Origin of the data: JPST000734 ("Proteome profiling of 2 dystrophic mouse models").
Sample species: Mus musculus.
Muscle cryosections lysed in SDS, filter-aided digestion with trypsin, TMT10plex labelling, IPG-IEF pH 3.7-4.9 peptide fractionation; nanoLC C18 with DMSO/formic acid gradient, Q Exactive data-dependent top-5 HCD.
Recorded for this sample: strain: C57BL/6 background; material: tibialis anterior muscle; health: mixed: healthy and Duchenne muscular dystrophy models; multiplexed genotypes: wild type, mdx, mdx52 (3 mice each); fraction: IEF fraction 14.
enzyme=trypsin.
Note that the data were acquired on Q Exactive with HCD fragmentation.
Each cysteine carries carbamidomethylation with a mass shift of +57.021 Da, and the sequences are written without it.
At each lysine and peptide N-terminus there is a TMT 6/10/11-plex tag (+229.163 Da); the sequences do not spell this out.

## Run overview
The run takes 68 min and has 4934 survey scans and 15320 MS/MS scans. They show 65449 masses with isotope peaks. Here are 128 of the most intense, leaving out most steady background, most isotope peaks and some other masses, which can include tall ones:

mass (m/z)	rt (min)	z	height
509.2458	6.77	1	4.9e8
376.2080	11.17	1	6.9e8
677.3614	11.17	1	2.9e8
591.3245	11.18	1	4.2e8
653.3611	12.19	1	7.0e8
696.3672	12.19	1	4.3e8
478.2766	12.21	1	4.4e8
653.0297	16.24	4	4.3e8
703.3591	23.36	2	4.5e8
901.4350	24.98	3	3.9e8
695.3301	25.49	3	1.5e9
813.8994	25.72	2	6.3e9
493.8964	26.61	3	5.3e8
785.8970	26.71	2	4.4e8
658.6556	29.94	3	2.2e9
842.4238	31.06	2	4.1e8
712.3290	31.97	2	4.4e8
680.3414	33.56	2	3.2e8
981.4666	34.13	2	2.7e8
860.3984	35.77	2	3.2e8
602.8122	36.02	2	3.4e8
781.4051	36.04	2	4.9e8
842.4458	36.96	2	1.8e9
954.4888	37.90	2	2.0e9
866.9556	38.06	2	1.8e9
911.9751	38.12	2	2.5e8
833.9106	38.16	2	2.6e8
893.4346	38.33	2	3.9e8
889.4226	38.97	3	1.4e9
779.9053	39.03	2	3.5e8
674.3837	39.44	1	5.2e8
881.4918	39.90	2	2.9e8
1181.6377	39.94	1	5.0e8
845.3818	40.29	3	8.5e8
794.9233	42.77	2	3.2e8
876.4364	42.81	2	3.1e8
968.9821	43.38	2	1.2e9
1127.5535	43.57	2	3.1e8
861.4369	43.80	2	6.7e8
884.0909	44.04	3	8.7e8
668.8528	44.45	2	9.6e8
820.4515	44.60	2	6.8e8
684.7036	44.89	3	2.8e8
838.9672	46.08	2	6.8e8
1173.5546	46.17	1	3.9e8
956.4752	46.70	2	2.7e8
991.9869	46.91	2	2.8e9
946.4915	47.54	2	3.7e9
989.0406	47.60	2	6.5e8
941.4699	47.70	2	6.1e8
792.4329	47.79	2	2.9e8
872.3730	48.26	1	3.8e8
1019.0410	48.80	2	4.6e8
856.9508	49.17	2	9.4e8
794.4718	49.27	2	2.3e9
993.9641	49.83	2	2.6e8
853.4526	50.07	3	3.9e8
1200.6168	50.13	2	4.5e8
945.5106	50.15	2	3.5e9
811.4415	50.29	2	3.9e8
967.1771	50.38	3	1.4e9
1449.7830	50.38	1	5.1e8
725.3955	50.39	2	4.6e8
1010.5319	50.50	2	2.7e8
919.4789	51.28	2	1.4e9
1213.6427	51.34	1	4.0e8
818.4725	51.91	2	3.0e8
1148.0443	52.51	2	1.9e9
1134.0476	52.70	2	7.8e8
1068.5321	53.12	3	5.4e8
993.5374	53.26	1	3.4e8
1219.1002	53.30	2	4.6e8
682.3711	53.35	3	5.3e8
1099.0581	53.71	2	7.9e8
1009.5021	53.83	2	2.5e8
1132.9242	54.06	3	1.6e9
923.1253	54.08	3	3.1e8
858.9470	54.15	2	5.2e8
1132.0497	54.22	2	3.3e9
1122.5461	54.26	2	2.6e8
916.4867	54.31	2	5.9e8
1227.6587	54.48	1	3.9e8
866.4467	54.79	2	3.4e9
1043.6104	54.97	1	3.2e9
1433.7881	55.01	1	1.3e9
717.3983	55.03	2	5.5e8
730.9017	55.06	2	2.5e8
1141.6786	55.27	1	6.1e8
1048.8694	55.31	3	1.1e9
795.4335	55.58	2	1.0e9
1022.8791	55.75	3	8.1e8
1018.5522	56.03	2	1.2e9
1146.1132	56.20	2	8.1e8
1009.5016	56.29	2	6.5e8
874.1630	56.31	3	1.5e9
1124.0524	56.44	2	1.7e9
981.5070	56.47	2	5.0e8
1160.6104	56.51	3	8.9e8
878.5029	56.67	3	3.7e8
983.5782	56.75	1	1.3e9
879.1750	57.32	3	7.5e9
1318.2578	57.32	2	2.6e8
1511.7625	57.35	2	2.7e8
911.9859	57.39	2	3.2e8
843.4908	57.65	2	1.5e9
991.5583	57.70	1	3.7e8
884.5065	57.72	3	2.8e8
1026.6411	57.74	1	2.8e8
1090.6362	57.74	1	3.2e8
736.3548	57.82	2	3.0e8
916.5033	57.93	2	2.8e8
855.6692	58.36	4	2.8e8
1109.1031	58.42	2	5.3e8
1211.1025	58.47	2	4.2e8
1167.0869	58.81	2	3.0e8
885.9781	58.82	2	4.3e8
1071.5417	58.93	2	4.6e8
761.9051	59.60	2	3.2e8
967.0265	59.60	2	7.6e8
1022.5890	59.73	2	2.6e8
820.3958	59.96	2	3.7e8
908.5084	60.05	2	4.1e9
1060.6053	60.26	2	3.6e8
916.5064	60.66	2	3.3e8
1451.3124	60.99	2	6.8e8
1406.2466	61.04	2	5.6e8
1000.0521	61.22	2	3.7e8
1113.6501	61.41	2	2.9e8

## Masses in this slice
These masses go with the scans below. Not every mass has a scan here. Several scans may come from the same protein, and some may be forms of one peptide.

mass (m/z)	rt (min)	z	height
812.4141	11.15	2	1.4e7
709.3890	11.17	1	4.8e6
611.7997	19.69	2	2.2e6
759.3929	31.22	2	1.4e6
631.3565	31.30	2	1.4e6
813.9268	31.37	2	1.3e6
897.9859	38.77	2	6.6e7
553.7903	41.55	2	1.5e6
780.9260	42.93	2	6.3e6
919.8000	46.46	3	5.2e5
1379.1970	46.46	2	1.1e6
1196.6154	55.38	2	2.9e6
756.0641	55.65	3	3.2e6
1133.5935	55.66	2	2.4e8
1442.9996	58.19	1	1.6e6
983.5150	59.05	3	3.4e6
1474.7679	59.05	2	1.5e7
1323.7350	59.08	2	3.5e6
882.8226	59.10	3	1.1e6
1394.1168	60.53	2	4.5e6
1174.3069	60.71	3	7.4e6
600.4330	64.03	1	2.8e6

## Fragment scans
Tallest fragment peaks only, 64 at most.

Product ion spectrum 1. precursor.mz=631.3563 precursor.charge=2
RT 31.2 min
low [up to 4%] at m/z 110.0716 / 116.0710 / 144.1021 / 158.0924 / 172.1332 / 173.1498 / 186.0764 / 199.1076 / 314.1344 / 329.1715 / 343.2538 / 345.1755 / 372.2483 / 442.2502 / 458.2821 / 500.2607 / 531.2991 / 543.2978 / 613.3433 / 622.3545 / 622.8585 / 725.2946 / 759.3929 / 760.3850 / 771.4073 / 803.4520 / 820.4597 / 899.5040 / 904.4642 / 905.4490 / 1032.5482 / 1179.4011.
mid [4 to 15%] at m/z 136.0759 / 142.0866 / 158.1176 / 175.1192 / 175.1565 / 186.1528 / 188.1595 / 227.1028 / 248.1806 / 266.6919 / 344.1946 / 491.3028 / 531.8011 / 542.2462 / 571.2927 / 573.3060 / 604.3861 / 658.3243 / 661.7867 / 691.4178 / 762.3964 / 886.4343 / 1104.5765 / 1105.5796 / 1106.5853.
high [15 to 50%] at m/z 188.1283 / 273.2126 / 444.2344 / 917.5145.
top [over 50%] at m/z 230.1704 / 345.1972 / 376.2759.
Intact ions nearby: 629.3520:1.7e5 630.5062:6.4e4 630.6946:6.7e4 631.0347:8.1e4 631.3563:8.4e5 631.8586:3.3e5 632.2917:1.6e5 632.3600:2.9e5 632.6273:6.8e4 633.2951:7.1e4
Interpreted peaks: y1 +K 376.2759, y2 +D 491.3028, y3 +L 604.3861, y4 +S 691.4178, y5 +E 820.4597, y6 +P 917.5145, b1 +D 345.1972, b2 +P 442.2502, b3 +E 571.2927, b4 +S 658.3243, b5 +L 771.4073, b6 +D 886.4343, y6-18 899.5040, a3 543.2978, p-18^2 622.3545, int. PE-28 199.1076, int. PE 227.1028, int. PES 314.1344, int. PESLD 542.2462, whole tag 230.1704, p-18^2 iso1 622.8585
Sequences that fit: {"DPESLDK": "99%"}
From: Microtubule-associated protein (Map4, A0A0G2JFH2)

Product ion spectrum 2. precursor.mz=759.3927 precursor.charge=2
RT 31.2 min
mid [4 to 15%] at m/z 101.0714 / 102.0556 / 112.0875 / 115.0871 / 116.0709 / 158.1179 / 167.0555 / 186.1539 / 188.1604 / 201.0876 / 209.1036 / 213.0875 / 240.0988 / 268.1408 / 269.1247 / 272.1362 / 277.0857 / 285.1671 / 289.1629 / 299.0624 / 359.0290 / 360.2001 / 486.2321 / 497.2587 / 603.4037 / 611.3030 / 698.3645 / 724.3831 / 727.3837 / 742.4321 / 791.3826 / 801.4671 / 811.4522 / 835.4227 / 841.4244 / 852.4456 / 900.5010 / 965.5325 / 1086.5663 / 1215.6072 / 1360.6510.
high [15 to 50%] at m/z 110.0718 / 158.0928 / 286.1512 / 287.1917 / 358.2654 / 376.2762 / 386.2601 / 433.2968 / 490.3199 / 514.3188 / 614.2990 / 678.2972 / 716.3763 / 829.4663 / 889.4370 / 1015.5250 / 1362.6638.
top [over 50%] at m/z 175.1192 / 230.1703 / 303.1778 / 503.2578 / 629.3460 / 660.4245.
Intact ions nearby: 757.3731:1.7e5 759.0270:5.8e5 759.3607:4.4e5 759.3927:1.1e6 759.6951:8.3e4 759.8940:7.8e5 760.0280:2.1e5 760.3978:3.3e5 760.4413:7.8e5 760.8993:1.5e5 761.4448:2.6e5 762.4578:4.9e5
Interpreted peaks: y1 +R 175.1192, y2 +Q 303.1778, y4 +AE 503.2578, y8 889.4370, b1 +G 287.1917, b2 +V 386.2601, b3 +Q 514.3188, b4 +D 629.3460, b5 +S 716.3763, b6 +I 829.4663, b7 +A 900.5010, b8 +D 1015.5250, b9 +A 1086.5663, b10 +E 1215.6072, y1-17 158.0928, y2-18 285.1671, y2-17 286.1512, y4-17 486.2321, b5-18 698.3645, b6-18 811.4522, a2 358.2654, a6 801.4671, int. AE 201.0876, Q immonium 101.0714, E immonium 102.0556, R-17 immonium 112.0875, whole tag 230.1703
Sequences that fit: {"GVQDSIADAEQR": "99%"}
From: Keratin, type II cytoskeletal 2 epidermal (Krt2, Q3TTY5) (or a close relative), a common contaminant
Probable co-eluting peptide: M(ox)EGDLNEM(ox)EIQLNHANR/3 at m/z 759.03, with y2 289.1629, y3 360.2001, y4 497.2587, y5 611.3030, b4 678.2972, y6 724.3831, b5 791.3826, y7 852.4456, y8 965.5325

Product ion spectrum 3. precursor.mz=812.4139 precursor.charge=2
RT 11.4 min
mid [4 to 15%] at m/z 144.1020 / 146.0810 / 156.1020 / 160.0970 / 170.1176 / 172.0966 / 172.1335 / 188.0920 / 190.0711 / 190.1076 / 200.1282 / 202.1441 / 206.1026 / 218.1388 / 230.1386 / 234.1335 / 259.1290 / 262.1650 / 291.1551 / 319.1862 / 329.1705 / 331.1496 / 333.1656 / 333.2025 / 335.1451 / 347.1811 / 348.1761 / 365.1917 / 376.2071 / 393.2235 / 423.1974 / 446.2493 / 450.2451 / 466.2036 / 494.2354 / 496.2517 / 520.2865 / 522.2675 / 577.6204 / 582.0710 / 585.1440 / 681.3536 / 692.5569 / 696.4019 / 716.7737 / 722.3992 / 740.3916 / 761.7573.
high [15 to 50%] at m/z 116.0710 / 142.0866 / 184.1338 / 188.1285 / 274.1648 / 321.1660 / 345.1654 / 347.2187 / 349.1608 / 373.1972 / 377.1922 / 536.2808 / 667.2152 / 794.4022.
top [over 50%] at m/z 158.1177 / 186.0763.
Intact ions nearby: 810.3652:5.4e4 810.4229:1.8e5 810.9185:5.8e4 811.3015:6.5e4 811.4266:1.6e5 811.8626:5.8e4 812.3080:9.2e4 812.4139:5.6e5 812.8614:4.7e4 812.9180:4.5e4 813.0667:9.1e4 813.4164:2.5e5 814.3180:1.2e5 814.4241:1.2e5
Interpreted peaks: -
Sequences that fit: not identified

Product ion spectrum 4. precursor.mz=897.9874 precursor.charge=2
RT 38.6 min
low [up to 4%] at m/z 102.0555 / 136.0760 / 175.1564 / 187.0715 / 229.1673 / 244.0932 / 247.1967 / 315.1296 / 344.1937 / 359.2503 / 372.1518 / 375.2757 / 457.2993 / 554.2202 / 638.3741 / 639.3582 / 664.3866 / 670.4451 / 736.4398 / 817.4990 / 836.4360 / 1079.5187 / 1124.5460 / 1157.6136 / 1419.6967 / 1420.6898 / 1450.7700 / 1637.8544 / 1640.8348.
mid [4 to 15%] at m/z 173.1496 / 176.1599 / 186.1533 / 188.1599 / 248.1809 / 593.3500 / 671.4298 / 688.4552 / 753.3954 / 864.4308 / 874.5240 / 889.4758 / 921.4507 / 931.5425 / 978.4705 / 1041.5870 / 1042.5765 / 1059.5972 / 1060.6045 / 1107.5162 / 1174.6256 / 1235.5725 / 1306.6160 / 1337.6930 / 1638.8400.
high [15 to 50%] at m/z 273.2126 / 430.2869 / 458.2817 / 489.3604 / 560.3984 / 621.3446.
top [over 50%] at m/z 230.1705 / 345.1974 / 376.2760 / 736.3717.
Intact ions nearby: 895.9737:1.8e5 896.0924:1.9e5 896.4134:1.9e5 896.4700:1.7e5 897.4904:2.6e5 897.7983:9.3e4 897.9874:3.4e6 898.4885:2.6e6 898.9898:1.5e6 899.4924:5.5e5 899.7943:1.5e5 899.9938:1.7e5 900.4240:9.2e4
Interpreted peaks: y1 +K 376.2760, y2 +I 489.3604, y3 +A 560.3984, y4 +Q 688.4552, y5 +E 817.4990, y6 +G 874.5240, y7 +G 931.5425, y8 +Q 1059.5972, y9 +D 1174.6256, y10 +Y 1337.6930, y11 +I 1450.7700, b1 +D 345.1974, b2 +I 458.2817, b3 +Y 621.3446, b4 +D 736.3717, b5 +Q 864.4308, b6 +G 921.4507, b7 +G 978.4705, b8 +E 1107.5162, b9 +Q 1235.5725, b10 +A 1306.6160, b11 +I 1419.6967, y1-17 359.2503, y4-18 670.4451, y4-17 671.4298, y8-18 1041.5870, y8-17 1042.5765, a2 430.2869, a3 593.3500, a5 836.4360, a8 1079.5187, p-17^2 889.4758, int. GE 187.0715, int. DQ 244.0932, int. GEQ 315.1296, int. QGGE 372.1518, E immonium 102.0555, Y immonium 136.0760, whole tag 230.1705, y8 iso1 1060.6045, b11 iso1 1420.6898
Sequences that fit: {"DIYDQGGEQAIK": "99%"}
From: DnaJ homolog subfamily A member 4 (Dnaja4, Q9JMC3)

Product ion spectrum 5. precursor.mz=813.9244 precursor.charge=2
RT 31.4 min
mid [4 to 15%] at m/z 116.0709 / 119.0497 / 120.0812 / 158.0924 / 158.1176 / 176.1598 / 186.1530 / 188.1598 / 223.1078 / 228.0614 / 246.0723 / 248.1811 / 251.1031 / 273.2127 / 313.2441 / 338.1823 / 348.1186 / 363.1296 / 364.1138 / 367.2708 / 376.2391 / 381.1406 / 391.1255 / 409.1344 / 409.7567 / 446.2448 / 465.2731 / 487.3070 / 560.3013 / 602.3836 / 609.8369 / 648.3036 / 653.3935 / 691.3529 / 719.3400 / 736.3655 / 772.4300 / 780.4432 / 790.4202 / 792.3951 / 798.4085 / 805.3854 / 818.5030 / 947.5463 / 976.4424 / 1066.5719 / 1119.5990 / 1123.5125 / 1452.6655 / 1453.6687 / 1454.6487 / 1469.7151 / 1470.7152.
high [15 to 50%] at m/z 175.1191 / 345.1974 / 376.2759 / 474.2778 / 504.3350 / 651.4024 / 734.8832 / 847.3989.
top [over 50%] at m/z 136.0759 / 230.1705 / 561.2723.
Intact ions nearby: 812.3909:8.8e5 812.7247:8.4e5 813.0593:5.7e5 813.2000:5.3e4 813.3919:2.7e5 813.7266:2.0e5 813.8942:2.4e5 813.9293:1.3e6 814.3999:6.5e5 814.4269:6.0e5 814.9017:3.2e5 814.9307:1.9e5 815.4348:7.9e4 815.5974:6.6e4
Interpreted peaks: y1 +K 376.2759, y2 +Q 504.3350, y3 +F 651.4024, y4 +E 780.4432, y7 +SAQ 1066.5719, b1 +D 345.1974, b2 +T 446.2448, b3 +D 561.2723, b4 +S 648.3036, b5 +A 719.3400, b6 +Q 847.3989, b7 +E 976.4424, b8 +F 1123.5125, y2-17 487.3070, F immonium 120.0812, whole tag 230.1705
Sequences that fit: {"DTDSAQEFQK": "99%"}
From: Pyridine nucleotide-disulfide oxidoreductase domain-containing protein 1 (Pyroxd1, Q3TMV7)

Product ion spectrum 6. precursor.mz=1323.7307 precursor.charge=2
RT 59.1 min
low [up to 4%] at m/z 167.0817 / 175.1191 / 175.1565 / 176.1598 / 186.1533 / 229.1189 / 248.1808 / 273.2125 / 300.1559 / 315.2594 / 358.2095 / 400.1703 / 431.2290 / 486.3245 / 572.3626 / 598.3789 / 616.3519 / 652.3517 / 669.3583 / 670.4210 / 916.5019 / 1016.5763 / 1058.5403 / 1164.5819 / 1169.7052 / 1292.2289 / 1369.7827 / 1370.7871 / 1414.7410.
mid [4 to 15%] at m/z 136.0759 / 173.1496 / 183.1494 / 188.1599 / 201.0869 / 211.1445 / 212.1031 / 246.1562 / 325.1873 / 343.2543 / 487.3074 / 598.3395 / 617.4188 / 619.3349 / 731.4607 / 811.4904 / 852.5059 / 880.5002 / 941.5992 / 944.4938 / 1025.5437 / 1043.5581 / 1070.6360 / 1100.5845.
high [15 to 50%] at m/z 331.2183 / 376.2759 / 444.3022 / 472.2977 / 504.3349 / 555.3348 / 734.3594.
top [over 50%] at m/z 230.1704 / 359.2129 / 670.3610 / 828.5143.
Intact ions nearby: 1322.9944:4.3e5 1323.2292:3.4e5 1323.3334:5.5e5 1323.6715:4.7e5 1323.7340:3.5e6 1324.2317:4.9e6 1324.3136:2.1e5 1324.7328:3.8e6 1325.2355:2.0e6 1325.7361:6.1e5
Interpreted peaks: y1 +K 376.2759, y2 +Q 504.3349, y3 +I 617.4188, y4 +N 731.4607, y5 +P 828.5143, y6 +I 941.5992, y7 +E 1070.6360, y8 +V 1169.7052, y10 +AE 1369.7827, b1 +E 359.2129, b2 +I 472.2977, b3 +M(ox) 619.3349, b4 +D 734.3594, b6 +PL 944.4938, b8 +YG 1164.5819, y2-18 486.3245, y2-17 487.3074, y5-17 811.4904, b3-64 555.3348, b4-64 670.3610, b6-64 880.5002, b7-64 1043.5581, b8-64 1100.5845, a1 331.2183, a2 444.3022, a6 916.5019, int. PL-28 183.1494, int. AE 201.0869, int. PL 211.1445, int. PN 212.1031, int. EV 229.1189, int. AEV 300.1559, int. IPN 325.1873, int. PLYG 431.2290, Y immonium 136.0759, whole tag 230.1704
Sequences that fit: {"EIM(ox)DPLYGIAEVEIPNIQK": "99%"}
From: Rho GTPase-activating protein 17 (Arhgap17, Q3UIA2)

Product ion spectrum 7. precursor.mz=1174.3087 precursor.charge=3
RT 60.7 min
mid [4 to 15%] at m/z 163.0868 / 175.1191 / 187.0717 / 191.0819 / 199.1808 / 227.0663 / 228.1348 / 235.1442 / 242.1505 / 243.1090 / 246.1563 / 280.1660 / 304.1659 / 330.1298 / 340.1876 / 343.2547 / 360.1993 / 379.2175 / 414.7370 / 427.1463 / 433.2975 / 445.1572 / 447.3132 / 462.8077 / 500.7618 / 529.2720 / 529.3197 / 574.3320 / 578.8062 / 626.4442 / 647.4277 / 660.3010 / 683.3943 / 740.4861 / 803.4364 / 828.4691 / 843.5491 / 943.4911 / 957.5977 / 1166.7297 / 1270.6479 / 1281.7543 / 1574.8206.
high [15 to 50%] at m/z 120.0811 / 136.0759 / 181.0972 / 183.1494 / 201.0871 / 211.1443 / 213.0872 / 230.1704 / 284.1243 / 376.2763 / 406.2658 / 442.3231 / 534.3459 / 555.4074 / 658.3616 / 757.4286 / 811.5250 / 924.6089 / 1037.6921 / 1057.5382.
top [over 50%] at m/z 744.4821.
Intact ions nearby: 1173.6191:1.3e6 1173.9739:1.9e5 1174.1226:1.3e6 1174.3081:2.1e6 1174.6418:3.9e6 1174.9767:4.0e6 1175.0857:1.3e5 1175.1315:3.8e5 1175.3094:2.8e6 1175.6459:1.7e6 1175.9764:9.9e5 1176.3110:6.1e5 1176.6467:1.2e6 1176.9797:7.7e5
Interpreted peaks: y1 +R 175.1191, y2 +A 246.1563, y3 +N 360.1993, y5 +TL 574.3320, y7 +TQ 803.4364, b3 +VAE 529.3197, b4 +E 658.3616, b5 +V 757.4286, b6 +A 828.4691, b7 +D 943.4911, b9 +GG 1057.5382, b12 +VGG 1270.6479, whole tag 230.1704
Sequences that fit: {"VAEEVADGGVGGILQPLIPLESGSSLTQTLNAR": "90%"}
From: Microtubule-associated protein (Map4, A0A0G2JFH2)

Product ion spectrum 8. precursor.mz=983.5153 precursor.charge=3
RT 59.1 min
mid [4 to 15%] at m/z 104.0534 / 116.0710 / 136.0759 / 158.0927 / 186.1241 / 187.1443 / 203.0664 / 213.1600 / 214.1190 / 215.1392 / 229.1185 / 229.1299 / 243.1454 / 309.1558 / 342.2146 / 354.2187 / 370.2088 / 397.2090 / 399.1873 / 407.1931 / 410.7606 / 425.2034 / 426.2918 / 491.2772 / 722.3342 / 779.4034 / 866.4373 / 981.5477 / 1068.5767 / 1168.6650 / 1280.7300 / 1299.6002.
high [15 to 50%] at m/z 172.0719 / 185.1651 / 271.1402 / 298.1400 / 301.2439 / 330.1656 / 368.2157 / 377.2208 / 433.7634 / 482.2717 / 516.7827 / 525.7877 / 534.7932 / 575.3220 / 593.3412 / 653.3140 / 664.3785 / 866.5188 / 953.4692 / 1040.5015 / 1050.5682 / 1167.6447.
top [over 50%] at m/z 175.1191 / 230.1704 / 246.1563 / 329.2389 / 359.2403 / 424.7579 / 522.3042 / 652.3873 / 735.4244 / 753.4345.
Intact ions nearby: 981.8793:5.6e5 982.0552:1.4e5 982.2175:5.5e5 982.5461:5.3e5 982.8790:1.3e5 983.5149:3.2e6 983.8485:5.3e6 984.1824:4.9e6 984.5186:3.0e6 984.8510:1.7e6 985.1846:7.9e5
Interpreted peaks: y1 +R 175.1191, y2 +A 246.1563, y3 +L 359.2403, y4 +Y 522.3042, y5 +A 593.3412, y6 +A 664.3785, y7 +D 779.4034, y8 +S 866.4373, y9 +S 953.4692, y10 +S 1040.5015, y12 +MQ 1299.6002, b1 +V 329.2389, b2 +P 426.2918, b4 +PE 652.3873, b5 +T 753.4345, b6 +I 866.5188, b7 +D 981.5477, b8 +S 1068.5767, b9 +V 1167.6447, b10 +I 1280.7300, y1-17 158.0927, y2-17 229.1299, y3-17 342.2146, b5-18 735.4244, b8-18 1050.5682, a1 301.2439, int. GN 172.0719, int. VI-28 185.1651, int. NV-28 186.1241, int. TI-28 187.1443, int. DS 203.0664, int. VI 213.1600, int. NV 214.1190, int. TI 215.1392, int. ID 229.1185, int. VGN 271.1402, int. TID 330.1656, int. VGNV 370.2088, int. PPET 425.2034, int. PPETID 653.3140, M immonium 104.0534, Y immonium 136.0759, whole tag 230.1704
Sequences that fit: {"VPPETIDSVIVGNVMQSSSDAAYLAR": "99%"}
From: 3-ketoacyl-CoA thiolase, mitochondrial (Acaa2, Q8BWT1)

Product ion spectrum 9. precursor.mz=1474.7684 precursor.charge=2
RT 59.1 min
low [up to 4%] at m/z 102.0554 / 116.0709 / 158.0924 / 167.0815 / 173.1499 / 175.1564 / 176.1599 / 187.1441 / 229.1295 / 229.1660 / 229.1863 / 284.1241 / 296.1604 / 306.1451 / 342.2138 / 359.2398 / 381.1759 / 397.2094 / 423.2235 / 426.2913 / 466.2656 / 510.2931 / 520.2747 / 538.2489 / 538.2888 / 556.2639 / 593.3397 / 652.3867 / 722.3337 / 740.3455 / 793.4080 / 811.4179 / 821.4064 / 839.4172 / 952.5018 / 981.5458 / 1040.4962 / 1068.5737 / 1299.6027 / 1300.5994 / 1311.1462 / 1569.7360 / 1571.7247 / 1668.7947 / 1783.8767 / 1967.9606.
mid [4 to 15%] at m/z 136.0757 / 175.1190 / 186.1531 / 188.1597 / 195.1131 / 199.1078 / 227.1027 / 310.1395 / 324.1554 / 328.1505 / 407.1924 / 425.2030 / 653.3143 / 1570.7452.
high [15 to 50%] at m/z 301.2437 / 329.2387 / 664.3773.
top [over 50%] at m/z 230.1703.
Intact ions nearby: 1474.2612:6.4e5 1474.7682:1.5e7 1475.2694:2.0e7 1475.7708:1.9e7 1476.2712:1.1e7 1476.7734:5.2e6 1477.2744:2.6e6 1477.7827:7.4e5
Same neutral mass as scan 8, in a different charge state and at about the same time. Recurring here: scan 8's b7, b8, y1, y3, y5, y6, y10 and y12.
Interpreted peaks: y1 +R 175.1190, y3 +LA 359.2398, y5 +AY 593.3397, y6 +A 664.3773, y10 1040.4962, y12 +MQ 1299.6027, y15 +GNV 1569.7360, y16 +V 1668.7947, b1 +V 329.2387, b2 +P 426.2913, b4 +PE 652.3867, b7 +TID 981.5458, b8 +S 1068.5737, y1-17 158.0924, y2-17 229.1295, y3-17 342.2138, a1 301.2437, int. AAY 306.1451, int. PET-18 310.1395, int. PPE 324.1554, int. PET 328.1505, int. PPET 425.2030, int. PPETI 538.2888, int. PETID 556.2639, int. PPETID 653.3143, E immonium 102.0554, Y immonium 136.0757, whole tag 230.1703, y12 iso1 1300.5994, y15 iso1 1570.7452
Sequences that fit: {"VPPETIDSVIVGNVMQSSSDAAYLAR": "99%"}
From: 3-ketoacyl-CoA thiolase, mitochondrial (Acaa2, Q8BWT1)

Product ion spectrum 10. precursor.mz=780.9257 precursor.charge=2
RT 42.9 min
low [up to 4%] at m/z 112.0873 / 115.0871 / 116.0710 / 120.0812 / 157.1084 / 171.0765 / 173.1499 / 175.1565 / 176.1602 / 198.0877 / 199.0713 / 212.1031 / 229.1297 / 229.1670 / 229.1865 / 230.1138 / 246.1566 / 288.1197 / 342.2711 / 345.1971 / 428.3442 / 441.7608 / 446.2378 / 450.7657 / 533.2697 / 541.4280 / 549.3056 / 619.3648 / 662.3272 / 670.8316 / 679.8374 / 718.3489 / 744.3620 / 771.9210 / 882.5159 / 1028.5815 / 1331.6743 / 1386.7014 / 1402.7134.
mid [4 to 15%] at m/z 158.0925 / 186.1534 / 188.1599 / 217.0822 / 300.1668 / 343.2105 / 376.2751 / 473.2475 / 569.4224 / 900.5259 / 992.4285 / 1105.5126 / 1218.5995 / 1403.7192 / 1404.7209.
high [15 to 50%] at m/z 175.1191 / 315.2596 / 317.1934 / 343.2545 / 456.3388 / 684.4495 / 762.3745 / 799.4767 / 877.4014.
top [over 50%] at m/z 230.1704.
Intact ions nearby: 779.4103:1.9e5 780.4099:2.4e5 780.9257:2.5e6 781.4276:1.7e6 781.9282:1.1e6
Interpreted peaks: y1 +R 175.1191, y2 +A 246.1566, y3 +A 317.1934, y4 +E 446.2378, y5 +S 533.2697, y7 +TQ 762.3745, y8 +D 877.4014, y9 +D 992.4285, y10 +L 1105.5126, y11 +L 1218.5995, b1 +I 343.2545, b2 +L 456.3388, b3 +L 569.4224, b4 +D 684.4495, b5 +D 799.4767, b6 +T 900.5259, b7 +Q 1028.5815, y1-18 157.1084, y1-17 158.0925, y2-17 229.1297, y3-17 300.1668, y7-18 744.3620, b6-18 882.5159, a1 315.2596, a2 428.3442, a3 541.4280, p-18^2 771.9210, int. DT-18 199.0713, int. TQ-18 212.1031, int. DT 217.0822, int. TQ 230.1138, int. SEA 288.1197, R-17 immonium 112.0873, whole tag 230.1704
Sequences that fit: {"ILLDDTQSEAAR": "99%"}
From: Golgb1 protein (Golgb1, B2RWW2)

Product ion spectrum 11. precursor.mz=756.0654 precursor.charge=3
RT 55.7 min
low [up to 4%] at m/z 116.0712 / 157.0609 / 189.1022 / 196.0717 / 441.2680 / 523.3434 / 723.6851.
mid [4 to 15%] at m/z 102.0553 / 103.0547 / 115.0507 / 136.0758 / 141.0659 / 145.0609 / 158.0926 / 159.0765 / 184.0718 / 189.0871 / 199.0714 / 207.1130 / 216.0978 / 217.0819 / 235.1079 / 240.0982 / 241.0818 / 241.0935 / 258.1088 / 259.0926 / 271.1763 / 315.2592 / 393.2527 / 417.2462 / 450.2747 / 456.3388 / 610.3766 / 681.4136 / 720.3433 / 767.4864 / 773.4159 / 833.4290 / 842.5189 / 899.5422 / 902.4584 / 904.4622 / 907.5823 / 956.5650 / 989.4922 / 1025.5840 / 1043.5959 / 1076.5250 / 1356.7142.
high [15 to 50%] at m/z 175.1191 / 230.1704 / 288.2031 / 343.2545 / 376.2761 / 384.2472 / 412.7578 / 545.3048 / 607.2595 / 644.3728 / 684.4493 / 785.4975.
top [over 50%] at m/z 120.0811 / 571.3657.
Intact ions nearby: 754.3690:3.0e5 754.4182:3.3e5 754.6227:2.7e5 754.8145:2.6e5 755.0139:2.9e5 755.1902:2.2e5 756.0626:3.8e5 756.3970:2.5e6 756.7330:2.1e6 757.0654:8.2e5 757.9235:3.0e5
Interpreted peaks: y1 +R 175.1191, y2 +L 288.2031, y3 +E 417.2462, y4 +Q 545.3048, y5 +V 644.3728, y6 +E 773.4159, y7 +E 902.4584, y8 +S 989.4922, y9 +S 1076.5250, b1 +I 343.2545, b2 +I 456.3388, b3 +D 571.3657, b4 +I 684.4493, b5 +T 785.4975, b6 +G 842.5189, b7 +G 899.5422, b8 +G 956.5650, b9 +S 1043.5959, y1-17 158.0926, y2-17 271.1763, b5-18 767.4864, b9-18 1025.5840, a1 315.2592, int. GG 115.0507, int. TG-18 141.0659, int. GS 145.0609, int. TG 159.0765, int. SE-28 189.0871, int. SE-18 199.0714, int. SF-28 207.1130, int. TGG 216.0978, int. SE 217.0819, int. SF 235.1079, int. QE-18 240.0982, int. EE-18 241.0818, int. QE 258.1088, int. EE 259.0926, E immonium 102.0553, F immonium 120.0811, whole tag 230.1704
Sequences that fit: {"IIDITGGGSFSSEEVQELR": "99%"}
From: Phosphorylase b kinase gamma catalytic chain, skeletal muscle/heart isoform (Phkg1, P07934)

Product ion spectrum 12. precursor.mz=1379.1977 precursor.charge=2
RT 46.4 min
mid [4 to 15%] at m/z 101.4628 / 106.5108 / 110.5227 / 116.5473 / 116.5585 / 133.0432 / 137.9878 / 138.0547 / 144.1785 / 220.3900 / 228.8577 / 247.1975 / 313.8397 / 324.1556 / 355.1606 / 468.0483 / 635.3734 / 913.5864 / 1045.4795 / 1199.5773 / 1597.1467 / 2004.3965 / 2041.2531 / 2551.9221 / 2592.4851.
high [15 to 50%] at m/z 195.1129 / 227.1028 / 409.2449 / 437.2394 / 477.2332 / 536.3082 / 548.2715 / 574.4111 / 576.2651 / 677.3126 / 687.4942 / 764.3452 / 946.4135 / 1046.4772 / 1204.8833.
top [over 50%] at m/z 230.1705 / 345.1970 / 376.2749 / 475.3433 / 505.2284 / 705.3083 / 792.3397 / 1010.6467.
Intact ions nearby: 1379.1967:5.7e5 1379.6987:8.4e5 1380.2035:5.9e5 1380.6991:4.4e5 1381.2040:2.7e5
Interpreted peaks: y1 +K 376.2749, y2 +V 475.3433, y3 +V 574.4111, y4 +I 687.4942, y6 +PE 913.5864, y7 +P 1010.6467, b1 +D 345.1970, b2 +C 505.2284, b3 +A 576.2651, b4 +E 705.3083, b5 +S 792.3397, b7 +PG 946.4135, b8 +V 1045.4795, a2 477.2332, a3 548.2715, a4 677.3126, a5 764.3452, int. PP 195.1129, int. PE 227.1028, int. PPE 324.1556, int. PEQ 355.1606, int. PPEI 437.2394, int. PPEIV 536.3082, int. PPEIVV 635.3734, C(cam) immonium 133.0432, whole tag 230.1705, b8 iso1 1046.4772
Sequences that fit: {"DCAESPGVTSCPEQPPEIVVK": "99%"}
From: Microtubule-associated protein (Map4, A0A0G2JFH2)

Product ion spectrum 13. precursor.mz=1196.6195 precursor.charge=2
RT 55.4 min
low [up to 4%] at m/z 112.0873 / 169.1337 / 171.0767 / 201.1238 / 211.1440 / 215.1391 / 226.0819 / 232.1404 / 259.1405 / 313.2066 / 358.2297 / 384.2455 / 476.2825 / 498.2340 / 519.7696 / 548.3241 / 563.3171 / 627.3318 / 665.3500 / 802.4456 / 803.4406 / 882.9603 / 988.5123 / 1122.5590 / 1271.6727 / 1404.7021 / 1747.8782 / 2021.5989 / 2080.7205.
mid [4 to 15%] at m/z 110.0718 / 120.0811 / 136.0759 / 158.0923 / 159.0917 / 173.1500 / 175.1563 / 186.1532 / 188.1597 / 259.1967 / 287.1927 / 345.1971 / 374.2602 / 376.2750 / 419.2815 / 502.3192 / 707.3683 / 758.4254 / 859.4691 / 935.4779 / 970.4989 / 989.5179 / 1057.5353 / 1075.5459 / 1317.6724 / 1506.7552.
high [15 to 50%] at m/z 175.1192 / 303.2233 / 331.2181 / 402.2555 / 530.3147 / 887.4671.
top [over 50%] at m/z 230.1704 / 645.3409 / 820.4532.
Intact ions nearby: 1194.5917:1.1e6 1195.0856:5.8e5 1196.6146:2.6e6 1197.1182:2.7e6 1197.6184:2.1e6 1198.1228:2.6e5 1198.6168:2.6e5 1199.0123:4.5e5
Interpreted peaks: y1 +R 175.1192, y4 +SLT 476.2825, y5 +S 563.3171, y7 +GS 707.3683, y8 +L 820.4532, y9 +D 935.4779, y12 +PVW 1317.6724, y13 +S 1404.7021, y16 +LET 1747.8782, b1 +T 331.2181, b2 +A 402.2555, b3 +Q 530.3147, b4 +D 645.3409, b5 +L 758.4254, b6 +E 887.4671, b7 +T 988.5123, b8 +S 1075.5459, b10 +PV 1271.6727, y1-17 158.0923, y2-17 259.1405, y8-18 802.4456, b2-18 384.2455, b4-18 627.3318, b7-18 970.4989, b8-18 1057.5353, a1 303.2233, a2 374.2602, a3 502.3192, a6 859.4691, int. SL 201.1238, int. LT 215.1391, int. PVWD 498.2340, R-17 immonium 112.0873, W immonium 159.0917, whole tag 230.1704
Sequences that fit: {"TAQDLETSPVWDLGSSSLTR": "99%"}
From: Protein transport protein Sec16A (Sec16a, E9QAT4)

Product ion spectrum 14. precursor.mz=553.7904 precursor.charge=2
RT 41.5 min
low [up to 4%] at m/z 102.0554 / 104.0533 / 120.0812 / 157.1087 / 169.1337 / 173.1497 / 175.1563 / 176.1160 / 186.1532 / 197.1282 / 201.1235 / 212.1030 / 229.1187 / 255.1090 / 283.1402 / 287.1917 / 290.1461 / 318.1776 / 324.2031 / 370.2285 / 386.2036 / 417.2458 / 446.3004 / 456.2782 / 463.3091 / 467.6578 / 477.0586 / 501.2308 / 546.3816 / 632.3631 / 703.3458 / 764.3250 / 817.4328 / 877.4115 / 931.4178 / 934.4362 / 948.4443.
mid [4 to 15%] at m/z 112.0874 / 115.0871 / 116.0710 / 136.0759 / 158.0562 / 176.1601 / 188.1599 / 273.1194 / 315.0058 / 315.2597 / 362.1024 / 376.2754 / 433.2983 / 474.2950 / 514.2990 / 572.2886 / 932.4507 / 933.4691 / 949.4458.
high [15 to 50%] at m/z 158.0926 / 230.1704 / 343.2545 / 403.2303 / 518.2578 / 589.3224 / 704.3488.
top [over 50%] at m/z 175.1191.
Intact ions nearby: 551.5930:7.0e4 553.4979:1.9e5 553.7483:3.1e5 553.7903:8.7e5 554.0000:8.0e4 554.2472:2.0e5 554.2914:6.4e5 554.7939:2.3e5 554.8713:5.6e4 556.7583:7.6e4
Interpreted peaks: y1 +R 175.1191, y2 +D 290.1461, y3 +L 403.2303, y4 +D 518.2578, y6 +MD 764.3250, b1 +L 343.2545, b2 +M 474.2950, b3 +D 589.3224, b4 +D 704.3488, b5 +L 817.4328, y1-18 157.1087, y1-17 158.0926, y2-17 273.1194, y3-17 386.2036, y4-17 501.2308, a1 315.2597, a2 446.3004, int. DL-28 201.1235, int. DL 229.1187, int. MDD 362.1024, M immonium 104.0533, R-17 immonium 112.0874, whole tag 230.1704
Sequences that fit: {"LMDDLDR": "99%"}
From: Protein S100-A6 (S100a6, P14069)

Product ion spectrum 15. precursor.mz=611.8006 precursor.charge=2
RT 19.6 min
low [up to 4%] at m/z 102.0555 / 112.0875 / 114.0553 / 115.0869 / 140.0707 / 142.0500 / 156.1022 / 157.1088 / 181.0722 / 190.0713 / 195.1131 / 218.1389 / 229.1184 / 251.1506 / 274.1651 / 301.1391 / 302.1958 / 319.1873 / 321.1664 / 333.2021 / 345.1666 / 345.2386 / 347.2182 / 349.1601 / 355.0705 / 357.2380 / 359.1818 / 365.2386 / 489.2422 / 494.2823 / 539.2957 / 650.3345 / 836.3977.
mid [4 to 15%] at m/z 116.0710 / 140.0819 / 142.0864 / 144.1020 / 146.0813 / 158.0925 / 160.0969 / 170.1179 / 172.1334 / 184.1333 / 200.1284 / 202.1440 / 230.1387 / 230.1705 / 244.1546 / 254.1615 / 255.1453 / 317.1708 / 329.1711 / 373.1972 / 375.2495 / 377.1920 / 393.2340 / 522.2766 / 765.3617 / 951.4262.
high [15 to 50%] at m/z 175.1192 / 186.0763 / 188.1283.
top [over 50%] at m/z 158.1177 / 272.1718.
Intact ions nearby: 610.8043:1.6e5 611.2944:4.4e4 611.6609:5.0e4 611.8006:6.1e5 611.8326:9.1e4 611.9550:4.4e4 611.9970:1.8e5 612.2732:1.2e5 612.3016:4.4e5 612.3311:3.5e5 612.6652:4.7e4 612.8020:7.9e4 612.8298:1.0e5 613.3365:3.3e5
Interpreted peaks: y1 +R 175.1192, y2 +P 272.1718, b1 +Y 393.2340, b2 +E 522.2766, b3 +Q 650.3345, b4 +D 765.3617, b5 +A 836.3977, b6 +D 951.4262, y1-18 157.1088, y1-17 158.0925, y2-18 254.1615, y2-17 255.1453, a1 365.2386, a2 494.2823, E immonium 102.0555, R-17 immonium 112.0875, whole tag 230.1705
Sequences that fit: {"YEQDADPR": "99%"}
From: Trophoblast glycoprotein-like (Tpbgl, Q8C013)

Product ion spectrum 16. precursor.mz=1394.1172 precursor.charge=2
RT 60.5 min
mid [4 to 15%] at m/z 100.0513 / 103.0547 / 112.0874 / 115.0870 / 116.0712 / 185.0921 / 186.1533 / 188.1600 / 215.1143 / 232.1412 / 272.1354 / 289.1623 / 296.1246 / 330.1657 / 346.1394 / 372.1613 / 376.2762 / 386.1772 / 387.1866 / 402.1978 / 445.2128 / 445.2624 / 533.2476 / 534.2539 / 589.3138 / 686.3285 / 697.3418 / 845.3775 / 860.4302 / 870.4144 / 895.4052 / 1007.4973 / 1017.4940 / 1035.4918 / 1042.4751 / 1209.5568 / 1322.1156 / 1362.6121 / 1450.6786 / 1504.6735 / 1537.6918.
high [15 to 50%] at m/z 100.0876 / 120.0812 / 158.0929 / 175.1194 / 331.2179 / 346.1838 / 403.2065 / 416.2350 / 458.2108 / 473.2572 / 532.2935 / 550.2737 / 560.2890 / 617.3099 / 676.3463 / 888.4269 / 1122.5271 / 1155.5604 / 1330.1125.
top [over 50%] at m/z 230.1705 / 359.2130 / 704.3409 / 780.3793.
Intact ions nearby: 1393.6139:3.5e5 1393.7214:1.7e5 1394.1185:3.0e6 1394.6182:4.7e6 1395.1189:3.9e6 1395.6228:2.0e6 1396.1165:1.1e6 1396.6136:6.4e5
Interpreted peaks: y1 +R 175.1194, y2 +G 232.1412, y3 +G 289.1623, y4 +G 346.1838, y5 +G 403.2065, y6 +F 550.2737, y7 +F 697.3418, b1 +E 359.2130, b2 +G 416.2350, b3 +G 473.2572, b4 +S 560.2890, b5 +G 617.3099, b6 +S 704.3409, b8 +PS 888.4269, b9 +F 1035.4918, b10 +S 1122.5271, b11 +S 1209.5568, y1-17 158.0929, y2-17 215.1143, y3-17 272.1354, y5-17 386.1772, y6-17 533.2476, y8-64 780.3793, y9-64 895.4052, y10-64 1042.4751, y11-64 1155.5604, b6-18 686.3285, b8-18 870.4144, b9-18 1017.4940, b14-64 1504.6735, a1 331.2179, a3 445.2624, a4 532.2935, a5 589.3138, a6 676.3463, a8 860.4302, a9 1007.4973, int. SP 185.0921, R-17 immonium 112.0874, F immonium 120.0812, whole tag 230.1705
Sequences that fit: {"EGGSGSPSFSSPM(ox)DIFDM(ox)FFGGGGR": "99%"}
From: DnaJ homolog subfamily A member 4 (Dnaja4, Q9JMC3)

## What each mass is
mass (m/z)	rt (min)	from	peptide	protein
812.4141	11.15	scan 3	unknown	-
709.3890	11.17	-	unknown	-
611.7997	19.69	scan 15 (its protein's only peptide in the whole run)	YEQDADPR	Tpbgl (rests on one peptide)
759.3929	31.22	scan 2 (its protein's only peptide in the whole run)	GVQDSIADAEQR	Krt2 (or a close relative), a contaminant (rests on one peptide)
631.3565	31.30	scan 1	DPESLDK	Map4
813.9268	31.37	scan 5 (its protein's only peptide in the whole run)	DTDSAQEFQK	Pyroxd1 (rests on one peptide)
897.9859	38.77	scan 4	DIYDQGGEQAIK	Dnaja4
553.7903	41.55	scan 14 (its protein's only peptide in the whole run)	LMDDLDR	S100a6 (rests on one peptide)
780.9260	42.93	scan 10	ILLDDTQSEAAR	Golgb1
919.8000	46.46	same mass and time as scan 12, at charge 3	DCAESPGVTSCPEQPPEIVVK	Map4
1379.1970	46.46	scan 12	DCAESPGVTSCPEQPPEIVVK	Map4
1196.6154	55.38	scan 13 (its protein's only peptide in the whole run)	TAQDLETSPVWDLGSSSLTR	Sec16a (rests on one peptide)
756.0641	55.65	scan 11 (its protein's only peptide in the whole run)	IIDITGGGSFSSEEVQELR	Phkg1 (rests on one peptide)
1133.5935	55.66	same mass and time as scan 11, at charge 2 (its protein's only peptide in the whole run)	IIDITGGGSFSSEEVQELR	Phkg1 (rests on one peptide)
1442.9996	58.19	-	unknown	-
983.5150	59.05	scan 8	VPPETIDSVIVGNVMQSSSDAAYLAR	Acaa2
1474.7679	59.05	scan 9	VPPETIDSVIVGNVMQSSSDAAYLAR	Acaa2
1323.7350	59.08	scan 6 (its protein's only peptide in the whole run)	EIM(ox)DPLYGIAEVEIPNIQK	Arhgap17 (rests on one peptide)
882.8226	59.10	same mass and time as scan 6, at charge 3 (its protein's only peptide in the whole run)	EIM(ox)DPLYGIAEVEIPNIQK	Arhgap17 (rests on one peptide)
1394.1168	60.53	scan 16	EGGSGSPSFSSPM(ox)DIFDM(ox)FFGGGGR	Dnaja4
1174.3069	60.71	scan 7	VAEEVADGGVGGILQPLIPLESGSSLTQTLNAR	Map4
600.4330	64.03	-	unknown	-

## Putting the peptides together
- Scans 1, 7 and 12: 3 peptides of Microtubule-associated protein (Map4, A0A0G2JFH2). These scans cover residues 196-216, 471-503 and 963-969 of its 1441 residues.
- Scans 4 and 16: 2 peptides of DnaJ homolog subfamily A member 4 (Dnaja4, Q9JMC3). These scans cover residues 62-98 of its 397 residues.